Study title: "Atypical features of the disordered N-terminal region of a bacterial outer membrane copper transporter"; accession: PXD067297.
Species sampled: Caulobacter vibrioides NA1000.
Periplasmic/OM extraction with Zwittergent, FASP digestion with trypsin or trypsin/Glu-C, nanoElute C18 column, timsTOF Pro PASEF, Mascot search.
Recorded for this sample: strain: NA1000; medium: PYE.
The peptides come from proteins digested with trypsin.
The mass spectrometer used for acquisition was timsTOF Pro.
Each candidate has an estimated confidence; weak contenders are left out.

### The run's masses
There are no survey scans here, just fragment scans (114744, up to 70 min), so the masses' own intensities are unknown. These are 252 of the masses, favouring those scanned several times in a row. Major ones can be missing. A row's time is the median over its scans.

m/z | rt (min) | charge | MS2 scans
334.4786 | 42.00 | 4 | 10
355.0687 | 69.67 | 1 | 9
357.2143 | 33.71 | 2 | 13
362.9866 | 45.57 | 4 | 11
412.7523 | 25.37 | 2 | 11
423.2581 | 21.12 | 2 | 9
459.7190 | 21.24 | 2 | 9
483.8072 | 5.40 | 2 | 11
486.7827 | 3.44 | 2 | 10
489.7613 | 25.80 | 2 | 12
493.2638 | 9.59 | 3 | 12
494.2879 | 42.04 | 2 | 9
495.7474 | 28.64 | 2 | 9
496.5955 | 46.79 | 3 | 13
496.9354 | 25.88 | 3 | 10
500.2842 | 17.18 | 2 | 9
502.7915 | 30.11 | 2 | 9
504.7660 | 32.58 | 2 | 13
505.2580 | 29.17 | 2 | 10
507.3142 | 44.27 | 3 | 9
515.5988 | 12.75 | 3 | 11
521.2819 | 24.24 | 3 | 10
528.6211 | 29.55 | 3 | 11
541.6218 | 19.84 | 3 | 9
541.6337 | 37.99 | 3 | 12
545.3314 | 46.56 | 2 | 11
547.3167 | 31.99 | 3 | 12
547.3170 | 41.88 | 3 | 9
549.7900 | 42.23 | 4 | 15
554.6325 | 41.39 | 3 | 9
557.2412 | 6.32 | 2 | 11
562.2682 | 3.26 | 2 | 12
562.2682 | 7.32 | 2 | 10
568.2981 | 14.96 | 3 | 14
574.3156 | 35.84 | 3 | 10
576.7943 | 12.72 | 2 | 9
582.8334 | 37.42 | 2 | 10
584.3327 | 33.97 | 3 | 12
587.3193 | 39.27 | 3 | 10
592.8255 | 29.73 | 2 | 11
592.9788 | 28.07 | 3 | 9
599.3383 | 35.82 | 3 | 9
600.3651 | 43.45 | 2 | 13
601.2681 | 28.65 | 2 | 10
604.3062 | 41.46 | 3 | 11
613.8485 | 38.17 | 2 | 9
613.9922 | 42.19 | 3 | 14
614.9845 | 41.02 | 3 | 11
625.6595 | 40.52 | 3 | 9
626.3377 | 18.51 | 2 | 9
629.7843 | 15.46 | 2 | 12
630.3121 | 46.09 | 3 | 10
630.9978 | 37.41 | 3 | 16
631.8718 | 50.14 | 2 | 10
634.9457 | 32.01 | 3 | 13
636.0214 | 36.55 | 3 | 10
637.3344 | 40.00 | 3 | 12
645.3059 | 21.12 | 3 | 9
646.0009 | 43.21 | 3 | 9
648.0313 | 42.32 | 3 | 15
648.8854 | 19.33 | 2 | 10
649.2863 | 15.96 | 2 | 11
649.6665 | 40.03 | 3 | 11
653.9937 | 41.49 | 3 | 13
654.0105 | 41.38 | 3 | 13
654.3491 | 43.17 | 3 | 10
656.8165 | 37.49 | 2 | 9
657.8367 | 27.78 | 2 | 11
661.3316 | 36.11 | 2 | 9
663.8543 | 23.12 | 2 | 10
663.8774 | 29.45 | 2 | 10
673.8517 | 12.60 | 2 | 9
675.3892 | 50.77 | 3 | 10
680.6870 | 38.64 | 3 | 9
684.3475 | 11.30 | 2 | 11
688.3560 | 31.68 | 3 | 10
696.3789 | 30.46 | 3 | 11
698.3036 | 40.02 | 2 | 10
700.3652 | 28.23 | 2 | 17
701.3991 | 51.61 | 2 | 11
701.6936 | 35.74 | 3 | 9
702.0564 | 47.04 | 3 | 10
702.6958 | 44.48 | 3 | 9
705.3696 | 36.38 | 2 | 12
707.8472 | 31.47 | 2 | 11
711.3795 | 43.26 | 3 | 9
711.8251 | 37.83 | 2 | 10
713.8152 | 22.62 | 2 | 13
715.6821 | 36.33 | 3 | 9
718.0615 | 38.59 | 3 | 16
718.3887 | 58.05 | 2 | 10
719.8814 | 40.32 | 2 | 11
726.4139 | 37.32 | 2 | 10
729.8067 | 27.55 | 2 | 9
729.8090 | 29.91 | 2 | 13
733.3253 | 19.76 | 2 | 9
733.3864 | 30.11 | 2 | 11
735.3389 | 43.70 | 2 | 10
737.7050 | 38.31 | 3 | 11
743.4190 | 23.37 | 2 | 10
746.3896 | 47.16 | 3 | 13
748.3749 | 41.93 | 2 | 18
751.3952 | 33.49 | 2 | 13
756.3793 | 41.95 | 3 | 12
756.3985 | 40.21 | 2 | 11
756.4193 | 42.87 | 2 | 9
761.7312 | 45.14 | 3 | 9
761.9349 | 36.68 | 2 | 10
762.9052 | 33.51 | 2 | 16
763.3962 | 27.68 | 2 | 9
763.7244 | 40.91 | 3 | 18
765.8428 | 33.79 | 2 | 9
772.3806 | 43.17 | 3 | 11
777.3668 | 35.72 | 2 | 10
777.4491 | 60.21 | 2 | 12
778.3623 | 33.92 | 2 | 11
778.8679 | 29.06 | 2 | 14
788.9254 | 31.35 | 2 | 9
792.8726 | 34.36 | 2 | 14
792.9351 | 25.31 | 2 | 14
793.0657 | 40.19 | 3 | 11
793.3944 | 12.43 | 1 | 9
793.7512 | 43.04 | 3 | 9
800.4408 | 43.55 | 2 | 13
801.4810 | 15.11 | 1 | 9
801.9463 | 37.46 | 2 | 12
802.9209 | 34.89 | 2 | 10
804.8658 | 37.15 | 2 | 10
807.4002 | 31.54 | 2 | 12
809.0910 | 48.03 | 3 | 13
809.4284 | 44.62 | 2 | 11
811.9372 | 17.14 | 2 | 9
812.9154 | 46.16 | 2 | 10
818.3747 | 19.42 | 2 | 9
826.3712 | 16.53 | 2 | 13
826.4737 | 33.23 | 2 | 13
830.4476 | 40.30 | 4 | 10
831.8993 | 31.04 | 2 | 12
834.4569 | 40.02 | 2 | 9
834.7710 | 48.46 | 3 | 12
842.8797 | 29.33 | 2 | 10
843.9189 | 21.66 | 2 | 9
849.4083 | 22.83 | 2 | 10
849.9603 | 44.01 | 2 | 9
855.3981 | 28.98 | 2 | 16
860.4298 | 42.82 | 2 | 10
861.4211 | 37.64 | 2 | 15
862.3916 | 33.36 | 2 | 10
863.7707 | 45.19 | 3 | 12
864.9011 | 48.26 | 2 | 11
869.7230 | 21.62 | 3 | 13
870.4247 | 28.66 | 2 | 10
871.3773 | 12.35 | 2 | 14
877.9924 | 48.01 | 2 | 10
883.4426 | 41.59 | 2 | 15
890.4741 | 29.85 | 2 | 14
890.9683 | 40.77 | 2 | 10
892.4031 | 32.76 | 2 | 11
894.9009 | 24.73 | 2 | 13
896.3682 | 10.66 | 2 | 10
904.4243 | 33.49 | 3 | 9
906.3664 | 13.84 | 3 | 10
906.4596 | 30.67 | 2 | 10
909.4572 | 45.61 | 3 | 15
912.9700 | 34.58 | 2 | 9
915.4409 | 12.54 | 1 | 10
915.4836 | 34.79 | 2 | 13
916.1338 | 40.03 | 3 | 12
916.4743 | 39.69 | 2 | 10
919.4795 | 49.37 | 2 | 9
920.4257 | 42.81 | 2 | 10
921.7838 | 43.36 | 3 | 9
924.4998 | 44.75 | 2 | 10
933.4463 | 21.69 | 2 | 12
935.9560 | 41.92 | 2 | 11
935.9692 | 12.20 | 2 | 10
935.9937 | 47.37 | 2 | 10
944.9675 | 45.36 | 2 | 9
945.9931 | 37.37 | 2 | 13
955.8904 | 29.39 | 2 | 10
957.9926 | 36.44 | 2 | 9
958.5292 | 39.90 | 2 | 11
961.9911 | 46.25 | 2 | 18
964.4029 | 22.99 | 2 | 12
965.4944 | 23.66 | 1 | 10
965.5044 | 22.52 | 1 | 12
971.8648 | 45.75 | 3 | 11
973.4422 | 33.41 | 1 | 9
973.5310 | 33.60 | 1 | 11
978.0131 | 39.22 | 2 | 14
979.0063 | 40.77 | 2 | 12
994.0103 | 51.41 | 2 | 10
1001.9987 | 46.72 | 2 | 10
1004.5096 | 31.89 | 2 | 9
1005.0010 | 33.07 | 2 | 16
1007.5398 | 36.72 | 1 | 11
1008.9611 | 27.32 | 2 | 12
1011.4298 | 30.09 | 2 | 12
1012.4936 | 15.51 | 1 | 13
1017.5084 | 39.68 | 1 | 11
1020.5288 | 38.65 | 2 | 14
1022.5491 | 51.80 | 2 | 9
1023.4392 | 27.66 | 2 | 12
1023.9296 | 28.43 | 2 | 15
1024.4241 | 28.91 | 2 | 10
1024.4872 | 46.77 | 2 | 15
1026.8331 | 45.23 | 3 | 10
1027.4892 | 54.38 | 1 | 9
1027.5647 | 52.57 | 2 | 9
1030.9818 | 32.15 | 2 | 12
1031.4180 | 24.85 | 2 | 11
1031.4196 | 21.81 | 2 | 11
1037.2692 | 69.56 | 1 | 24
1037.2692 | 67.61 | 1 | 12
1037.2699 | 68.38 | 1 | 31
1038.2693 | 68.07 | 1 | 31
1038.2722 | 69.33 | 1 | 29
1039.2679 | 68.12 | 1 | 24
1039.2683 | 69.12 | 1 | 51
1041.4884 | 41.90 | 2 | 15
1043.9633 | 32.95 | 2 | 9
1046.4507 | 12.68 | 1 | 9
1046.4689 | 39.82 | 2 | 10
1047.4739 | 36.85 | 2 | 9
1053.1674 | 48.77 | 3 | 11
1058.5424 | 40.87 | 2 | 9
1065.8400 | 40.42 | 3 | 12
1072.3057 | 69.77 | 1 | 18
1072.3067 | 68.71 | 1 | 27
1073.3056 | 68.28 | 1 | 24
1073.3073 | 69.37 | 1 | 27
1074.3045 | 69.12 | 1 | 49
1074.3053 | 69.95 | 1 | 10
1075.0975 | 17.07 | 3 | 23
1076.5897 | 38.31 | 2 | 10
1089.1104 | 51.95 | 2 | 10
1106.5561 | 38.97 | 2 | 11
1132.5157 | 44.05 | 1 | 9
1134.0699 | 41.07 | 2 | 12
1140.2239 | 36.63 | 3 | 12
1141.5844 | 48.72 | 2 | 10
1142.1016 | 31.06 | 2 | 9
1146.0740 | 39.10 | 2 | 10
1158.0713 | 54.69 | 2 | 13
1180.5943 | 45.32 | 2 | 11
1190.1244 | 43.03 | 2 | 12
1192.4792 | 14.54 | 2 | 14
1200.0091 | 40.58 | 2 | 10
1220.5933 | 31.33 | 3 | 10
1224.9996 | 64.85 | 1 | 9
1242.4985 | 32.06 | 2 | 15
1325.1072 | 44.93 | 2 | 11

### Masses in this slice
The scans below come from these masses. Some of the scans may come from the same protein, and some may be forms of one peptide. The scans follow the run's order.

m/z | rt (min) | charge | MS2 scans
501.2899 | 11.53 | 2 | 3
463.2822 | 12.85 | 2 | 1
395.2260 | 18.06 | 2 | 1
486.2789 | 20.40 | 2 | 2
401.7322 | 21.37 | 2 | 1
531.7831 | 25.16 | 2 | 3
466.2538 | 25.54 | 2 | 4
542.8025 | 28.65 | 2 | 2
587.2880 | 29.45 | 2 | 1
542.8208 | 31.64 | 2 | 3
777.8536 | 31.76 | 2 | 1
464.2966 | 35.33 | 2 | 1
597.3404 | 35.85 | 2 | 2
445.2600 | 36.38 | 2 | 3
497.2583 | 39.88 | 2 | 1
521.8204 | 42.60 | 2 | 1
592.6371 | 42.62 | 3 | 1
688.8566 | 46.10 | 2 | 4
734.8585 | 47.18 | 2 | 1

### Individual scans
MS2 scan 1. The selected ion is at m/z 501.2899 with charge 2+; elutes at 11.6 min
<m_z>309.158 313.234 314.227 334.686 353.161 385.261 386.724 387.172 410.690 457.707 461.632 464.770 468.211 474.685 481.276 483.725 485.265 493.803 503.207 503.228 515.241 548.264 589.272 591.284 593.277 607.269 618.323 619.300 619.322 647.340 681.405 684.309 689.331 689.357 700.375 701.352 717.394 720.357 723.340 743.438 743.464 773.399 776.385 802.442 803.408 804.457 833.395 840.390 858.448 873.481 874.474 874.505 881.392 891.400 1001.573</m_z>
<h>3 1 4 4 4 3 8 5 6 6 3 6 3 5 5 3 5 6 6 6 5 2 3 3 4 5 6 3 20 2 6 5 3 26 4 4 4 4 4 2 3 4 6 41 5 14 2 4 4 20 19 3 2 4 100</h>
Ions assigned: 1001.573: p, 802.442: y7, 689.357: y6, 873.481: y8, 618.323: y5
Peptide candidates:
* KALAENVTR (0.98)

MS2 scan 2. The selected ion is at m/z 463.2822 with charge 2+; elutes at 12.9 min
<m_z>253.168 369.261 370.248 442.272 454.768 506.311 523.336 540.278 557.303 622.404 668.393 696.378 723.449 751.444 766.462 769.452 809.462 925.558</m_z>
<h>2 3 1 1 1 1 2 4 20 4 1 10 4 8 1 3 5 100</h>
Ions assigned: 925.558: p, 557.303: y5, 696.378: y6-17, 751.444: b7, 809.462: y7-17, 622.404: b6, 540.278: y5-17, 723.449: a7, 369.261: b3, 523.336: b5, 253.168: b5-18(2+), 506.311: b5-17, 454.768: p-17(2+)
Peptide candidates:
* VLRPGVER (0.99)

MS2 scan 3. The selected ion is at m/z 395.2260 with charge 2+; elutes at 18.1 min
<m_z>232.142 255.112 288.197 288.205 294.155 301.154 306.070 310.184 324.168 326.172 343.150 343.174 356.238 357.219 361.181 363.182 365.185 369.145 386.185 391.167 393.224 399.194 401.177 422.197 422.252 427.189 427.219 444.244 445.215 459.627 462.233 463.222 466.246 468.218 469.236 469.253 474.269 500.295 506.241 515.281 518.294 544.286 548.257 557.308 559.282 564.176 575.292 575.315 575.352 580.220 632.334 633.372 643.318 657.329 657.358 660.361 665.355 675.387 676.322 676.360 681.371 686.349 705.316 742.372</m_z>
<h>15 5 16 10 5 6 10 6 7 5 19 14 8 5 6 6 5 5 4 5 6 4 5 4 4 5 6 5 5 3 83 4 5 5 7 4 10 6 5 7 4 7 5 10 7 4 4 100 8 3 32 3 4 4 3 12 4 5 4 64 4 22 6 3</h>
Ions assigned: 575.315: y5, 462.233: y4, 676.360: y6, 232.142: y2, 343.174: y3-18, 557.308: y5-18, 361.181: y3
Peptide candidates:
* LTITEGR (0.95)

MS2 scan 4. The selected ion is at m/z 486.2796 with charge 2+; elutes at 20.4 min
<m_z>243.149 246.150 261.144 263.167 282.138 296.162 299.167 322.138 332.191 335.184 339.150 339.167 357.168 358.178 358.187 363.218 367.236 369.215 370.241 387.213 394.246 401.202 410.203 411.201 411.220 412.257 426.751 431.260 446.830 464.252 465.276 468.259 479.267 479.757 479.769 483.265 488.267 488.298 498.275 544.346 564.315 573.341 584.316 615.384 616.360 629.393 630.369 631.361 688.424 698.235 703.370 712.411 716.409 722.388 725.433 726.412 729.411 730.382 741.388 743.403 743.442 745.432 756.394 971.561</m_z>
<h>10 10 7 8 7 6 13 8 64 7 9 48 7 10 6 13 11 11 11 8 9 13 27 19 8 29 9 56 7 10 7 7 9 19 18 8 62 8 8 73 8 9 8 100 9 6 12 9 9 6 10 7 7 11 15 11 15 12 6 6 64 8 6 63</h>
Ions assigned: 615.384: y7, 544.346: y6, 332.191: y4, 743.442: y8, 431.260: y5, 339.167: b3-18, 412.257: VQAL internal, 410.203: b4-18, 726.412: y8-17
Peptide candidates:
* EVQALVAGGK (0.99)

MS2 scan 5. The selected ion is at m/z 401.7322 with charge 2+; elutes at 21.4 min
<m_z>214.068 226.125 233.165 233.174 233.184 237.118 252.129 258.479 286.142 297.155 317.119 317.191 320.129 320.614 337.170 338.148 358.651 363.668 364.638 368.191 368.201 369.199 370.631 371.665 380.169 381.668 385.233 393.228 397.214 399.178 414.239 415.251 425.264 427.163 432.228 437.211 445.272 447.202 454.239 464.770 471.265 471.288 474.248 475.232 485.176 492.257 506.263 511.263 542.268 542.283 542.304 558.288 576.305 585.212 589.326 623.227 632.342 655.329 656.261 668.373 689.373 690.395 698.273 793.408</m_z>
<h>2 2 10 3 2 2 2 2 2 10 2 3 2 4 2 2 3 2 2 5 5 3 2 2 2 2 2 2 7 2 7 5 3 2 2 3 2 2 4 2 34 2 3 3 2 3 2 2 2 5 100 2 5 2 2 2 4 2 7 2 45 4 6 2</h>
Ions assigned: 542.304: y6, 689.373: y7, 471.265: y5, 297.155: AGPA internal, 233.165: a2, 397.214: y4-17, 414.239: y4, 454.239: y5-17, 317.191: y3
Peptide candidates:
* LFAGPAAR (0.99)

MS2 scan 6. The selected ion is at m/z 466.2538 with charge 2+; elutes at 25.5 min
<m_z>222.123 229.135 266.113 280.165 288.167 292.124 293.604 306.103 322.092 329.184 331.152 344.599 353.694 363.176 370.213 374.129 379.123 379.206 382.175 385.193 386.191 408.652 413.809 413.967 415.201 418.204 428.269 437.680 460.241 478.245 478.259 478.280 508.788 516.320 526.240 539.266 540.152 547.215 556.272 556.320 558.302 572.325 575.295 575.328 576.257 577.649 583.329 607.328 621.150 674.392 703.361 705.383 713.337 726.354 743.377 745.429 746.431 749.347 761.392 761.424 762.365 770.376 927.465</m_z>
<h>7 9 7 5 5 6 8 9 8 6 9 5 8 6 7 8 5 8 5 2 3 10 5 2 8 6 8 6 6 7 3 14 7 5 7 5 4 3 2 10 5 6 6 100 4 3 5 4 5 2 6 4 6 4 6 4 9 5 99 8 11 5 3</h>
Ions assigned: 575.328: y5, 761.392: y7, 478.280: y4, 379.206: y3, 743.377: y7-18, 288.167: y5(2+), 558.302: y5-17
Peptide candidates:
* AVGEPVFGR (0.98)

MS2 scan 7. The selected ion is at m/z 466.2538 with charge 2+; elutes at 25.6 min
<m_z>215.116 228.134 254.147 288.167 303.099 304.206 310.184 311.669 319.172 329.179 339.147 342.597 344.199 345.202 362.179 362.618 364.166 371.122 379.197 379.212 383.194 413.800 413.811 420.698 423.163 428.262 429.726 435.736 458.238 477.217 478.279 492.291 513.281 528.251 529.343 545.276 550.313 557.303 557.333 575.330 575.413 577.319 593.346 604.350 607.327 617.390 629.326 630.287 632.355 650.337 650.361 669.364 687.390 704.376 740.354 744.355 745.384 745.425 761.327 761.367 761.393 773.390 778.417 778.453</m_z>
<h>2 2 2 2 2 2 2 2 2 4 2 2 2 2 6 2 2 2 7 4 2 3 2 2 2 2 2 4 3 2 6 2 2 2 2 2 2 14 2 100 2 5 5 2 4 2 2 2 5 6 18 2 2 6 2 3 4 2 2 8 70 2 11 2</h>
Same precursor as scan 6 and at about the same time. Recurring here: scan 6's y3, y4, y5, y5(2+) and y7.
Ions assigned: 575.330: y5, 761.393: y7, 478.279: y4, 362.179: y3-17, 704.376: y6, 379.212: y3, 744.355: y7-17, 228.134: b3, 383.194: VGEP internal, 288.167: y5(2+), 215.116: y2-17, 344.199: PVF internal
Peptide candidates:
* AVGEPVFGR (0.99)

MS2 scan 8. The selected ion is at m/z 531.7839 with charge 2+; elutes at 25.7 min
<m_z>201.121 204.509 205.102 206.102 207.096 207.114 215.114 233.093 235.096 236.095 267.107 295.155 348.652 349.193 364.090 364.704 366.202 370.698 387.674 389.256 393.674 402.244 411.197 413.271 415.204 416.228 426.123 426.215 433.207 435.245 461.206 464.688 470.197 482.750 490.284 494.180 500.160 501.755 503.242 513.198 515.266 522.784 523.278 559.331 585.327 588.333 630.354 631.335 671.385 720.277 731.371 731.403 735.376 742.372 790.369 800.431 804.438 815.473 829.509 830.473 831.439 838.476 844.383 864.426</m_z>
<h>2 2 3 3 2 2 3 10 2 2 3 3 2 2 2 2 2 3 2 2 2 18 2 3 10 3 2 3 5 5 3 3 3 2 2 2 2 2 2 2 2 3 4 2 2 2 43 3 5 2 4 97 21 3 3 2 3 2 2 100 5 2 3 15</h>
Ions assigned: 830.473: y8, 731.403: y7, 630.354: y6, 402.244: y4, 415.204: b4-18, 233.093: b2, 433.207: b4, 523.278: p-17(2+), 205.102: a2, 522.784: p-18(2+), 201.121: VT internal, 366.202: y7(2+)
Peptide candidates:
* TMVTVEGVAR (0.90)

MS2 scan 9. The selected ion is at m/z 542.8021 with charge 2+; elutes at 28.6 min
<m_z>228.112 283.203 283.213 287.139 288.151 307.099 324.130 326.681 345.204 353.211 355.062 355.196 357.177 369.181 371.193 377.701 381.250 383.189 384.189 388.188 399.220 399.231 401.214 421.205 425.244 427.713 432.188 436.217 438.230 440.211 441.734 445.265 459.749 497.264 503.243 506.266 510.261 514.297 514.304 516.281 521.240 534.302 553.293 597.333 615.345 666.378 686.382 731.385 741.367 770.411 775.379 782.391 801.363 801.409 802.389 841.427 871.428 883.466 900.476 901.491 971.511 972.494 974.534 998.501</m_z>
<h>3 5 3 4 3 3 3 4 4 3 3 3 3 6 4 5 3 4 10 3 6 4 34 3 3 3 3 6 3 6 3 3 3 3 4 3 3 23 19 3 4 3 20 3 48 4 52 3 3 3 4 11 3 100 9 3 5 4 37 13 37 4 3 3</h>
Ions assigned: 801.409: y7, 686.382: y6, 615.345: y5, 900.476: y8, 971.511: y9, 401.214: y3, 514.297: y4, 553.293: b6-18, 384.189: y3-17, 399.220: b4, 666.378: b7-18, 357.177: AVDA internal, 441.734: y8-18(2+), 597.333: y5-18
Peptide candidates:
* IAVDATLPER (0.99)

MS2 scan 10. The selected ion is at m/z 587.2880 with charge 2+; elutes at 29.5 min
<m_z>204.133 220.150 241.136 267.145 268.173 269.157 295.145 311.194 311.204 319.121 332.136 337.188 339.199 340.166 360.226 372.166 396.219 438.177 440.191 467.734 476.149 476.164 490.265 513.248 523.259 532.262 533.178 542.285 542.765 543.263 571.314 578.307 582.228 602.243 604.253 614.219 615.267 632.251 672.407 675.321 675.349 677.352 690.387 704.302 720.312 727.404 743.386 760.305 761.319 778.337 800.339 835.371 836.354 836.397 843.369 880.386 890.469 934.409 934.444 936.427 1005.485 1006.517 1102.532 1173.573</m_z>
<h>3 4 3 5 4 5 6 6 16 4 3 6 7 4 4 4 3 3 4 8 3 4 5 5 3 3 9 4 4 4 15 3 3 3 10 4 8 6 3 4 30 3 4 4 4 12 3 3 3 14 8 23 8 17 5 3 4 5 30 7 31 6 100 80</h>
Ions assigned: 1102.532: y10, 1173.573: p, 1005.485: y9, 675.349: y6, 934.444: y8, 835.371: y7, 533.178: C(cam)WEG internal, 467.734: y8(2+), 339.199: b4, 360.226: y4, 542.765: y10-18(2+), 543.263: y10-17(2+), 204.133: y2
Peptide candidates:
* APAVC(cam)WEGVGK (0.99)

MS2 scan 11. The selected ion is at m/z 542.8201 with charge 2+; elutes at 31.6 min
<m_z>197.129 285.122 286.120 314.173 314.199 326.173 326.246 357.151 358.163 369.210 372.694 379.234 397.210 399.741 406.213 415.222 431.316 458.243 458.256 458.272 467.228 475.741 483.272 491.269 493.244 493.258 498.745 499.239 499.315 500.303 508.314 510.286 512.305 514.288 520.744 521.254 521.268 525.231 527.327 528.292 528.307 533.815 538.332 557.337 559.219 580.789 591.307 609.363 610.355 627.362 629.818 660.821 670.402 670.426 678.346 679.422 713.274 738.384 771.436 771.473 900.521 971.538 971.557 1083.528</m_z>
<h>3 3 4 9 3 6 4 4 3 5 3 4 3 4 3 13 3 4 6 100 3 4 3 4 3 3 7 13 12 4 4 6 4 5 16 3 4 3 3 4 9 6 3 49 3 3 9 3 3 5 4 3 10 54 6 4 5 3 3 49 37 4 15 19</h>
Ions assigned: 458.272: y4, 670.426: y6, 557.337: y5, 771.473: y7, 900.521: y8, 971.557: y9, 415.222: b4, 528.307: b5, 314.173: b3, 533.815: p-18(2+), 510.286: b5-18, 627.362: b6, 397.210: b4-18, 609.363: b6-18, 197.129: VP internal
Peptide candidates:
* LAETLVPVSR (0.99)

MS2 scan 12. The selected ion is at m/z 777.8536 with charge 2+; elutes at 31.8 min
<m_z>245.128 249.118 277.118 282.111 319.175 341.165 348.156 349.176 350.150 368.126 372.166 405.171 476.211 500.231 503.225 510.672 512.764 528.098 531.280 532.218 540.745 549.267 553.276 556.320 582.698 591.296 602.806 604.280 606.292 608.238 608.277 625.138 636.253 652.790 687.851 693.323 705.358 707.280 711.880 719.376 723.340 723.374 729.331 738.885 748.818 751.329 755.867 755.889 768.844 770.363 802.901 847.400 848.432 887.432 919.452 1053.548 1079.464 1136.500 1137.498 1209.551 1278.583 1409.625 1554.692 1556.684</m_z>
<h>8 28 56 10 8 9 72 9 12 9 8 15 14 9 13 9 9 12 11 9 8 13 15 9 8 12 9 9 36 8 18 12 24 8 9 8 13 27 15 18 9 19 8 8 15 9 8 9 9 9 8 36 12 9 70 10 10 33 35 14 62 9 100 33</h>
Ions assigned: 1554.692: p, 348.156: b3, 919.452: y9, 1278.583: y13, 277.118: b2, 606.292: y6, 1137.498: y11 iso1, 1136.500: y11, 707.280: b7, 636.253: b6, 719.376: y7, 476.211: b5, 549.267: y5, 848.432: y8, 604.280: y12(2+), 768.844: p-18(2+)
Peptide candidates:
* FEAAGC(cam)AELGEAMAK (0.99)

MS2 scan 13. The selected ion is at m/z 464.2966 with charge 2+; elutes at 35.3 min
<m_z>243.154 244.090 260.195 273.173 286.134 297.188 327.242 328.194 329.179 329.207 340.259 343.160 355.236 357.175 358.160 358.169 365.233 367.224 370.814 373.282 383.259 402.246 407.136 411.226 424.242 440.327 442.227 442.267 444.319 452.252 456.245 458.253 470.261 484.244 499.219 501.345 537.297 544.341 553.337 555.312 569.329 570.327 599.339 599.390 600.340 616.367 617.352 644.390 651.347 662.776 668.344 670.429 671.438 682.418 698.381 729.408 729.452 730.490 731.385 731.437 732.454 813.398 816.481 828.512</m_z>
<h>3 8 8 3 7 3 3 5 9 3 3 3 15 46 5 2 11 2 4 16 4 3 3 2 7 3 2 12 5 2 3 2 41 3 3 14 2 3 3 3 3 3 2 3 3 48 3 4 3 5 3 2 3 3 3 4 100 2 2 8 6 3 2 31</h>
Ions assigned: 729.452: y7, 616.367: y6, 357.175: LDGA internal, 828.512: y8, 373.282: y3, 355.236: GAIL internal, 501.345: y5, 365.233: y7(2+), 260.195: y2, 444.319: y4, 555.312: b6, 599.339: y6-17, 537.297: b6-18
Peptide candidates:
* VVLDGAILK (0.99)

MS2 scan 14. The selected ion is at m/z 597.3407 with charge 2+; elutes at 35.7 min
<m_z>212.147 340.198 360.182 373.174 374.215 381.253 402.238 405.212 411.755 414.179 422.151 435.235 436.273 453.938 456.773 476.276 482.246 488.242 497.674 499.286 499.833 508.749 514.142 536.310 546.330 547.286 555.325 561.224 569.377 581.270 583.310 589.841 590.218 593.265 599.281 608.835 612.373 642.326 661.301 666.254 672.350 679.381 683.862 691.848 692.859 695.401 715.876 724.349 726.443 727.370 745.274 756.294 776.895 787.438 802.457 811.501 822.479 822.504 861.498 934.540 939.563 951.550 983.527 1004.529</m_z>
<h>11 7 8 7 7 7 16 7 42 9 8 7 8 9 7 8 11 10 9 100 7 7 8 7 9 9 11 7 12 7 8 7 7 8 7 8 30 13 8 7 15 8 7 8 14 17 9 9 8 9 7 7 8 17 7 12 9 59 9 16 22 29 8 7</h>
Ions assigned: 499.286: y5, 822.504: y8, 411.755: y8(2+), 612.373: y6, 951.550: y9, 695.401: b6, 934.540: y9-17, 402.238: y4, 476.276: y9(2+)
Peptide candidates:
* ELEPLLPPSAK (0.99)

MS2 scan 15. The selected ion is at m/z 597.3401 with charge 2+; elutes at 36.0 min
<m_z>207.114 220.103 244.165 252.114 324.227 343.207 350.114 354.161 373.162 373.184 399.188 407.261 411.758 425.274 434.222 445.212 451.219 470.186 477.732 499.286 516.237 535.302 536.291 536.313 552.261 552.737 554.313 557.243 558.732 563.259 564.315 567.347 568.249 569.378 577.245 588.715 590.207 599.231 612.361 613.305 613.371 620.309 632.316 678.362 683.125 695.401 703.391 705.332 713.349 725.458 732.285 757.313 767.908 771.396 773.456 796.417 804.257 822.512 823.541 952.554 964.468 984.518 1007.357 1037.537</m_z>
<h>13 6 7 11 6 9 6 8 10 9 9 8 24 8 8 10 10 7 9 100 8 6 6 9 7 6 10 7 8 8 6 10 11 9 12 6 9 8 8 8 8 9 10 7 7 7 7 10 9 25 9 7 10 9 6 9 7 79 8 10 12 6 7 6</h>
Same precursor as scan 14 and at about the same time. Shared peaks include scan 14's b6, y5, y6, y8 and y8(2+).
Ions assigned: 499.286: y5, 822.512: y8, 725.458: y7, 411.758: y8(2+), 451.219: b4-18, 354.161: b3-18, 612.361: y6, 695.401: b6, 324.227: PLL internal
Peptide candidates:
* ELEPLLPPSAK (0.90)

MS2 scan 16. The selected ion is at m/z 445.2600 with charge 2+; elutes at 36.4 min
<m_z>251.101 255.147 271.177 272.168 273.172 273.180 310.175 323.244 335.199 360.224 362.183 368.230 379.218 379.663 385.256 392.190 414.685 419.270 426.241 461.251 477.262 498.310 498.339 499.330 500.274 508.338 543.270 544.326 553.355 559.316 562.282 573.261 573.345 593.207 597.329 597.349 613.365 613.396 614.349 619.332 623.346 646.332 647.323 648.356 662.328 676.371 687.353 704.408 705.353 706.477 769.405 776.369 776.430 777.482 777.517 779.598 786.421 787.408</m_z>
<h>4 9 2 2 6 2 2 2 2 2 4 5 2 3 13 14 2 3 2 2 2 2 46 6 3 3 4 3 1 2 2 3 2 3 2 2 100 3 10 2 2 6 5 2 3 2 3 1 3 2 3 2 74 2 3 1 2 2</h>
Ions assigned: 613.365: y5, 776.430: y6, 498.339: y4, 385.256: y3, 255.147: y2-17, 368.230: y3-17, 272.168: y2
Peptide candidates:
* IYDLLPR (0.99)

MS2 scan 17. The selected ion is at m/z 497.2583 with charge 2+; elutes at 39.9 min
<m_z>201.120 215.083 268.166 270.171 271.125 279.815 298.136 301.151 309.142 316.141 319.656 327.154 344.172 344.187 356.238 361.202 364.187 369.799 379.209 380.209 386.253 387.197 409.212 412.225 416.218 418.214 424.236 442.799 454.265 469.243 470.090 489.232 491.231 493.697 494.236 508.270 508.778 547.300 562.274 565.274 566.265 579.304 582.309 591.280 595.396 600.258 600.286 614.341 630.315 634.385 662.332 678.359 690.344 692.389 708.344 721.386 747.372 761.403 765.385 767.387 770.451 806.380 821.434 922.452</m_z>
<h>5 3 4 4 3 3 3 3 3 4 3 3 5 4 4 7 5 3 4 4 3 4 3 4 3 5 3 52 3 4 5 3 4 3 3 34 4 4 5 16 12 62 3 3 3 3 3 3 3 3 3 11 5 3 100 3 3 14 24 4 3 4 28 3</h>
Ions assigned: 708.344: y5, 579.304: y4, 508.270: y3, 821.434: y6, 361.202: y2, 344.172: y2-17, 562.274: y4-17, 690.344: y5-18, 491.231: y3-17, 268.166: b3-18
Peptide candidates:
* ATLEAFWR (0.99)
Probably mixed in: DISLADFGR/2 at m/z 497.25, with 379.209: y3, 494.236: y4, 565.274: y5, 678.359: y6

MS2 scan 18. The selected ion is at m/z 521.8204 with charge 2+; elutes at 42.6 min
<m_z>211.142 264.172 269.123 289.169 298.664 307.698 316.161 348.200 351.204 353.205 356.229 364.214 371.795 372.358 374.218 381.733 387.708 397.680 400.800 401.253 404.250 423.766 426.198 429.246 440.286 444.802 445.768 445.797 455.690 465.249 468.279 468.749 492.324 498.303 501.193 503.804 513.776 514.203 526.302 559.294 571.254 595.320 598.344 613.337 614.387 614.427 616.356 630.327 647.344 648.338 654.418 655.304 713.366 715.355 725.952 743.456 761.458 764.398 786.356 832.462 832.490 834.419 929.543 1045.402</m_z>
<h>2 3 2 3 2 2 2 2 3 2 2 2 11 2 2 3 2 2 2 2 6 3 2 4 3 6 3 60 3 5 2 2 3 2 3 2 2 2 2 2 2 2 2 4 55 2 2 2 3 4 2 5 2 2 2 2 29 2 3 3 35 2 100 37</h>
Ions assigned: 929.543: y9, 614.387: y6, 832.490: y8, 761.458: y7, 404.250: y4, 613.337: PAFPLS internal, 429.246: b4, 264.172: b3-18, 526.302: b5, 307.698: y6(2+), 468.279: PLSVA internal, 211.142: b2, 401.253: a4
Peptide candidates:
* LPAFPLSVAK (0.99)

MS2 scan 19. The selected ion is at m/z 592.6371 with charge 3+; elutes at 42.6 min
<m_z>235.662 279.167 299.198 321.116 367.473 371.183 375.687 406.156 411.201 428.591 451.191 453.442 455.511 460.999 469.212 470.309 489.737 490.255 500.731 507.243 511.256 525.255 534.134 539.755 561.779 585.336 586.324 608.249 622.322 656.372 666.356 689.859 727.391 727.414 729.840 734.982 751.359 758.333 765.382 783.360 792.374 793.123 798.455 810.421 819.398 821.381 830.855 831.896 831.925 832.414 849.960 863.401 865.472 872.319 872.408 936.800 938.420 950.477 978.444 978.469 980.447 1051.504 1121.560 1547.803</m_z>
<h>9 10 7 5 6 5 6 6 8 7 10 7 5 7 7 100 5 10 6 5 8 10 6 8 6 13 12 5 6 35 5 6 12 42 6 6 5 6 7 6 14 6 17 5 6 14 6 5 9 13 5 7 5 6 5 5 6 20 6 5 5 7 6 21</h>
Ions assigned: 470.309: y4, 727.414: y7, 656.372: y6, 1547.803: y14, 950.477: a8, 798.455: y8, 792.374: b7, 585.336: y5, 451.191: DPTH internal, 525.255: b9(2+), 831.925: y15(2+), 235.662: y4(2+), 765.382: y14-18(2+), 489.737: b8(2+), 666.356: y12-18(2+), 978.469: b8
Peptide candidates:
* IDPTHDLWAAADPVVR (0.99)

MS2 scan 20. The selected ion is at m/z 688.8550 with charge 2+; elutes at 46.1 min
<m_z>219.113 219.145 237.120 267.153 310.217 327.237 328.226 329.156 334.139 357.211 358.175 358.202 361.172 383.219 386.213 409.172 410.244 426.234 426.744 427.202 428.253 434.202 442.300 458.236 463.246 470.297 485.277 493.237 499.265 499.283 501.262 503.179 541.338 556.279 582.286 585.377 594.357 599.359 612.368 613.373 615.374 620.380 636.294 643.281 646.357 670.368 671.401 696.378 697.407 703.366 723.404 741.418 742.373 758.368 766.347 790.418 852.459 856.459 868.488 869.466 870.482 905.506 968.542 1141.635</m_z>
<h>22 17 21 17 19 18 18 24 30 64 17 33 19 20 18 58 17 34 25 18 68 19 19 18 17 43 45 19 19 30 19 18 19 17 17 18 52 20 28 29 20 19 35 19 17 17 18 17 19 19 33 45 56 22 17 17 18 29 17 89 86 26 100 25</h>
Ions assigned: 968.542: b10, 869.466: b9, 357.211: LTAA internal, 409.172: y4, 594.357: b7-18, 741.418: b8, 470.297: b5, 636.294: y6, 723.404: b8-18, 334.139: FAD internal, 612.368: b7, 310.217: b3-18, 442.300: a5, 541.338: b6, 852.459: b9-17, 328.226: b3
Peptide candidates:
* ILTAAAAEQVFADG (0.99)

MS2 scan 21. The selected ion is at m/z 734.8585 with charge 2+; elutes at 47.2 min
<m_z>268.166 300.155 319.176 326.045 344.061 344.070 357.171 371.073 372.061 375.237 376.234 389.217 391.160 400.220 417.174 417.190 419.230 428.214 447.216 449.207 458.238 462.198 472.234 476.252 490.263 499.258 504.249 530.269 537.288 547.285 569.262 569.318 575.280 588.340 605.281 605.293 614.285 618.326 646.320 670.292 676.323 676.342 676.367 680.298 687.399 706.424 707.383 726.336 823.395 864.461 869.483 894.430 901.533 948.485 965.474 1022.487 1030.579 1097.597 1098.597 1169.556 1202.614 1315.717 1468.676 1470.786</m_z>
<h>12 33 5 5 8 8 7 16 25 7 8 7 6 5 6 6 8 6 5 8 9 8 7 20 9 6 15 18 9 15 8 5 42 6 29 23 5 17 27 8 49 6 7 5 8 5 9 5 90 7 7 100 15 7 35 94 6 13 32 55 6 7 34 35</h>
Ions assigned: 894.430: y8, 1022.487: y10, 823.395: y7, 1169.556: y11, 676.323: y6, 575.280: b6, 965.474: y9, 300.155: b3, 646.320: b7, 605.293: y5, 476.252: a5, 618.326: a7, 504.249: b5, 547.285: a6, 490.263: y4, 419.230: a4, 389.217: IFGA internal, 375.237: y3, 447.216: b4, 726.336: p-17(2+)
Peptide candidates:
* ADIFGAAFADDLSR (0.99)

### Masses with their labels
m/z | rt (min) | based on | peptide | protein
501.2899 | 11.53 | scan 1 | KALAENVTR | ubiB
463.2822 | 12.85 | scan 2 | VLRPGVER | ubiB
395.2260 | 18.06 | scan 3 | LTITEGR | Pseudouridine synthase (A0A0H3C9F0)
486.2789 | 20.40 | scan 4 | EVQALVAGGK | Pseudouridine synthase (A0A0H3C9F0)
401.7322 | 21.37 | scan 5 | LFAGPAAR | ubiB
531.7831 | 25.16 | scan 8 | TMVTVEGVAR | ubiB
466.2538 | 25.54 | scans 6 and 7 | AVGEPVFGR | ubiB
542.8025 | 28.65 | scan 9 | IAVDATLPER | Pseudouridine synthase (A0A0H3C9F0)
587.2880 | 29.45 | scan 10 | APAVC(cam)WEGVGK | ubiB
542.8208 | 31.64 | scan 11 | LAETLVPVSR | ubiB
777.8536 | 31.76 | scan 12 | FEAAGC(cam)AELGEAMAK | ubiB
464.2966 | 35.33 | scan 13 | VVLDGAILK | Pseudouridine synthase (A0A0H3C9F0)
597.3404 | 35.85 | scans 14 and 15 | ELEPLLPPSAK | ubiB
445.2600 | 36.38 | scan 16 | IYDLLPR | Pseudouridine synthase (A0A0H3C9F0)
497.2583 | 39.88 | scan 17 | ATLEAFWR | ubiB
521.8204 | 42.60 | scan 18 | LPAFPLSVAK | ubiB
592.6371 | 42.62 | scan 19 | IDPTHDLWAAADPVVR | ubiB
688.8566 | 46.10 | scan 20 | ILTAAAAEQVFADG | Pseudouridine synthase (A0A0H3C9F0)
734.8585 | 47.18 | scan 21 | ADIFGAAFADDLSR | ubiB

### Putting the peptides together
- Scans 1, 2, 5, 6, 7, 8, 10, 11, 12, 14, 15, 17, 18, 19 and 21: 13 peptides of 2-polyprenylphenol 6-hydroxylase accessory protein UbiB (ubiB, A0A0H3CCL8). These scans cover residues 2-9, 27-37, 45-52, 82-95, 100-109, 154-161, 176-185, 208-222, 228-238, 265-273, 361-369, 404-413 and 415-430 of its 502 residues.
- Scans 3, 4, 9, 13, 16 and 20: 6 peptides of Pseudouridine synthase (CCNA_01915, A0A0H3C9F0). These scans cover residues 23-41, 47-56, 91-97, 188-194 and 233-246 of its 246 residues.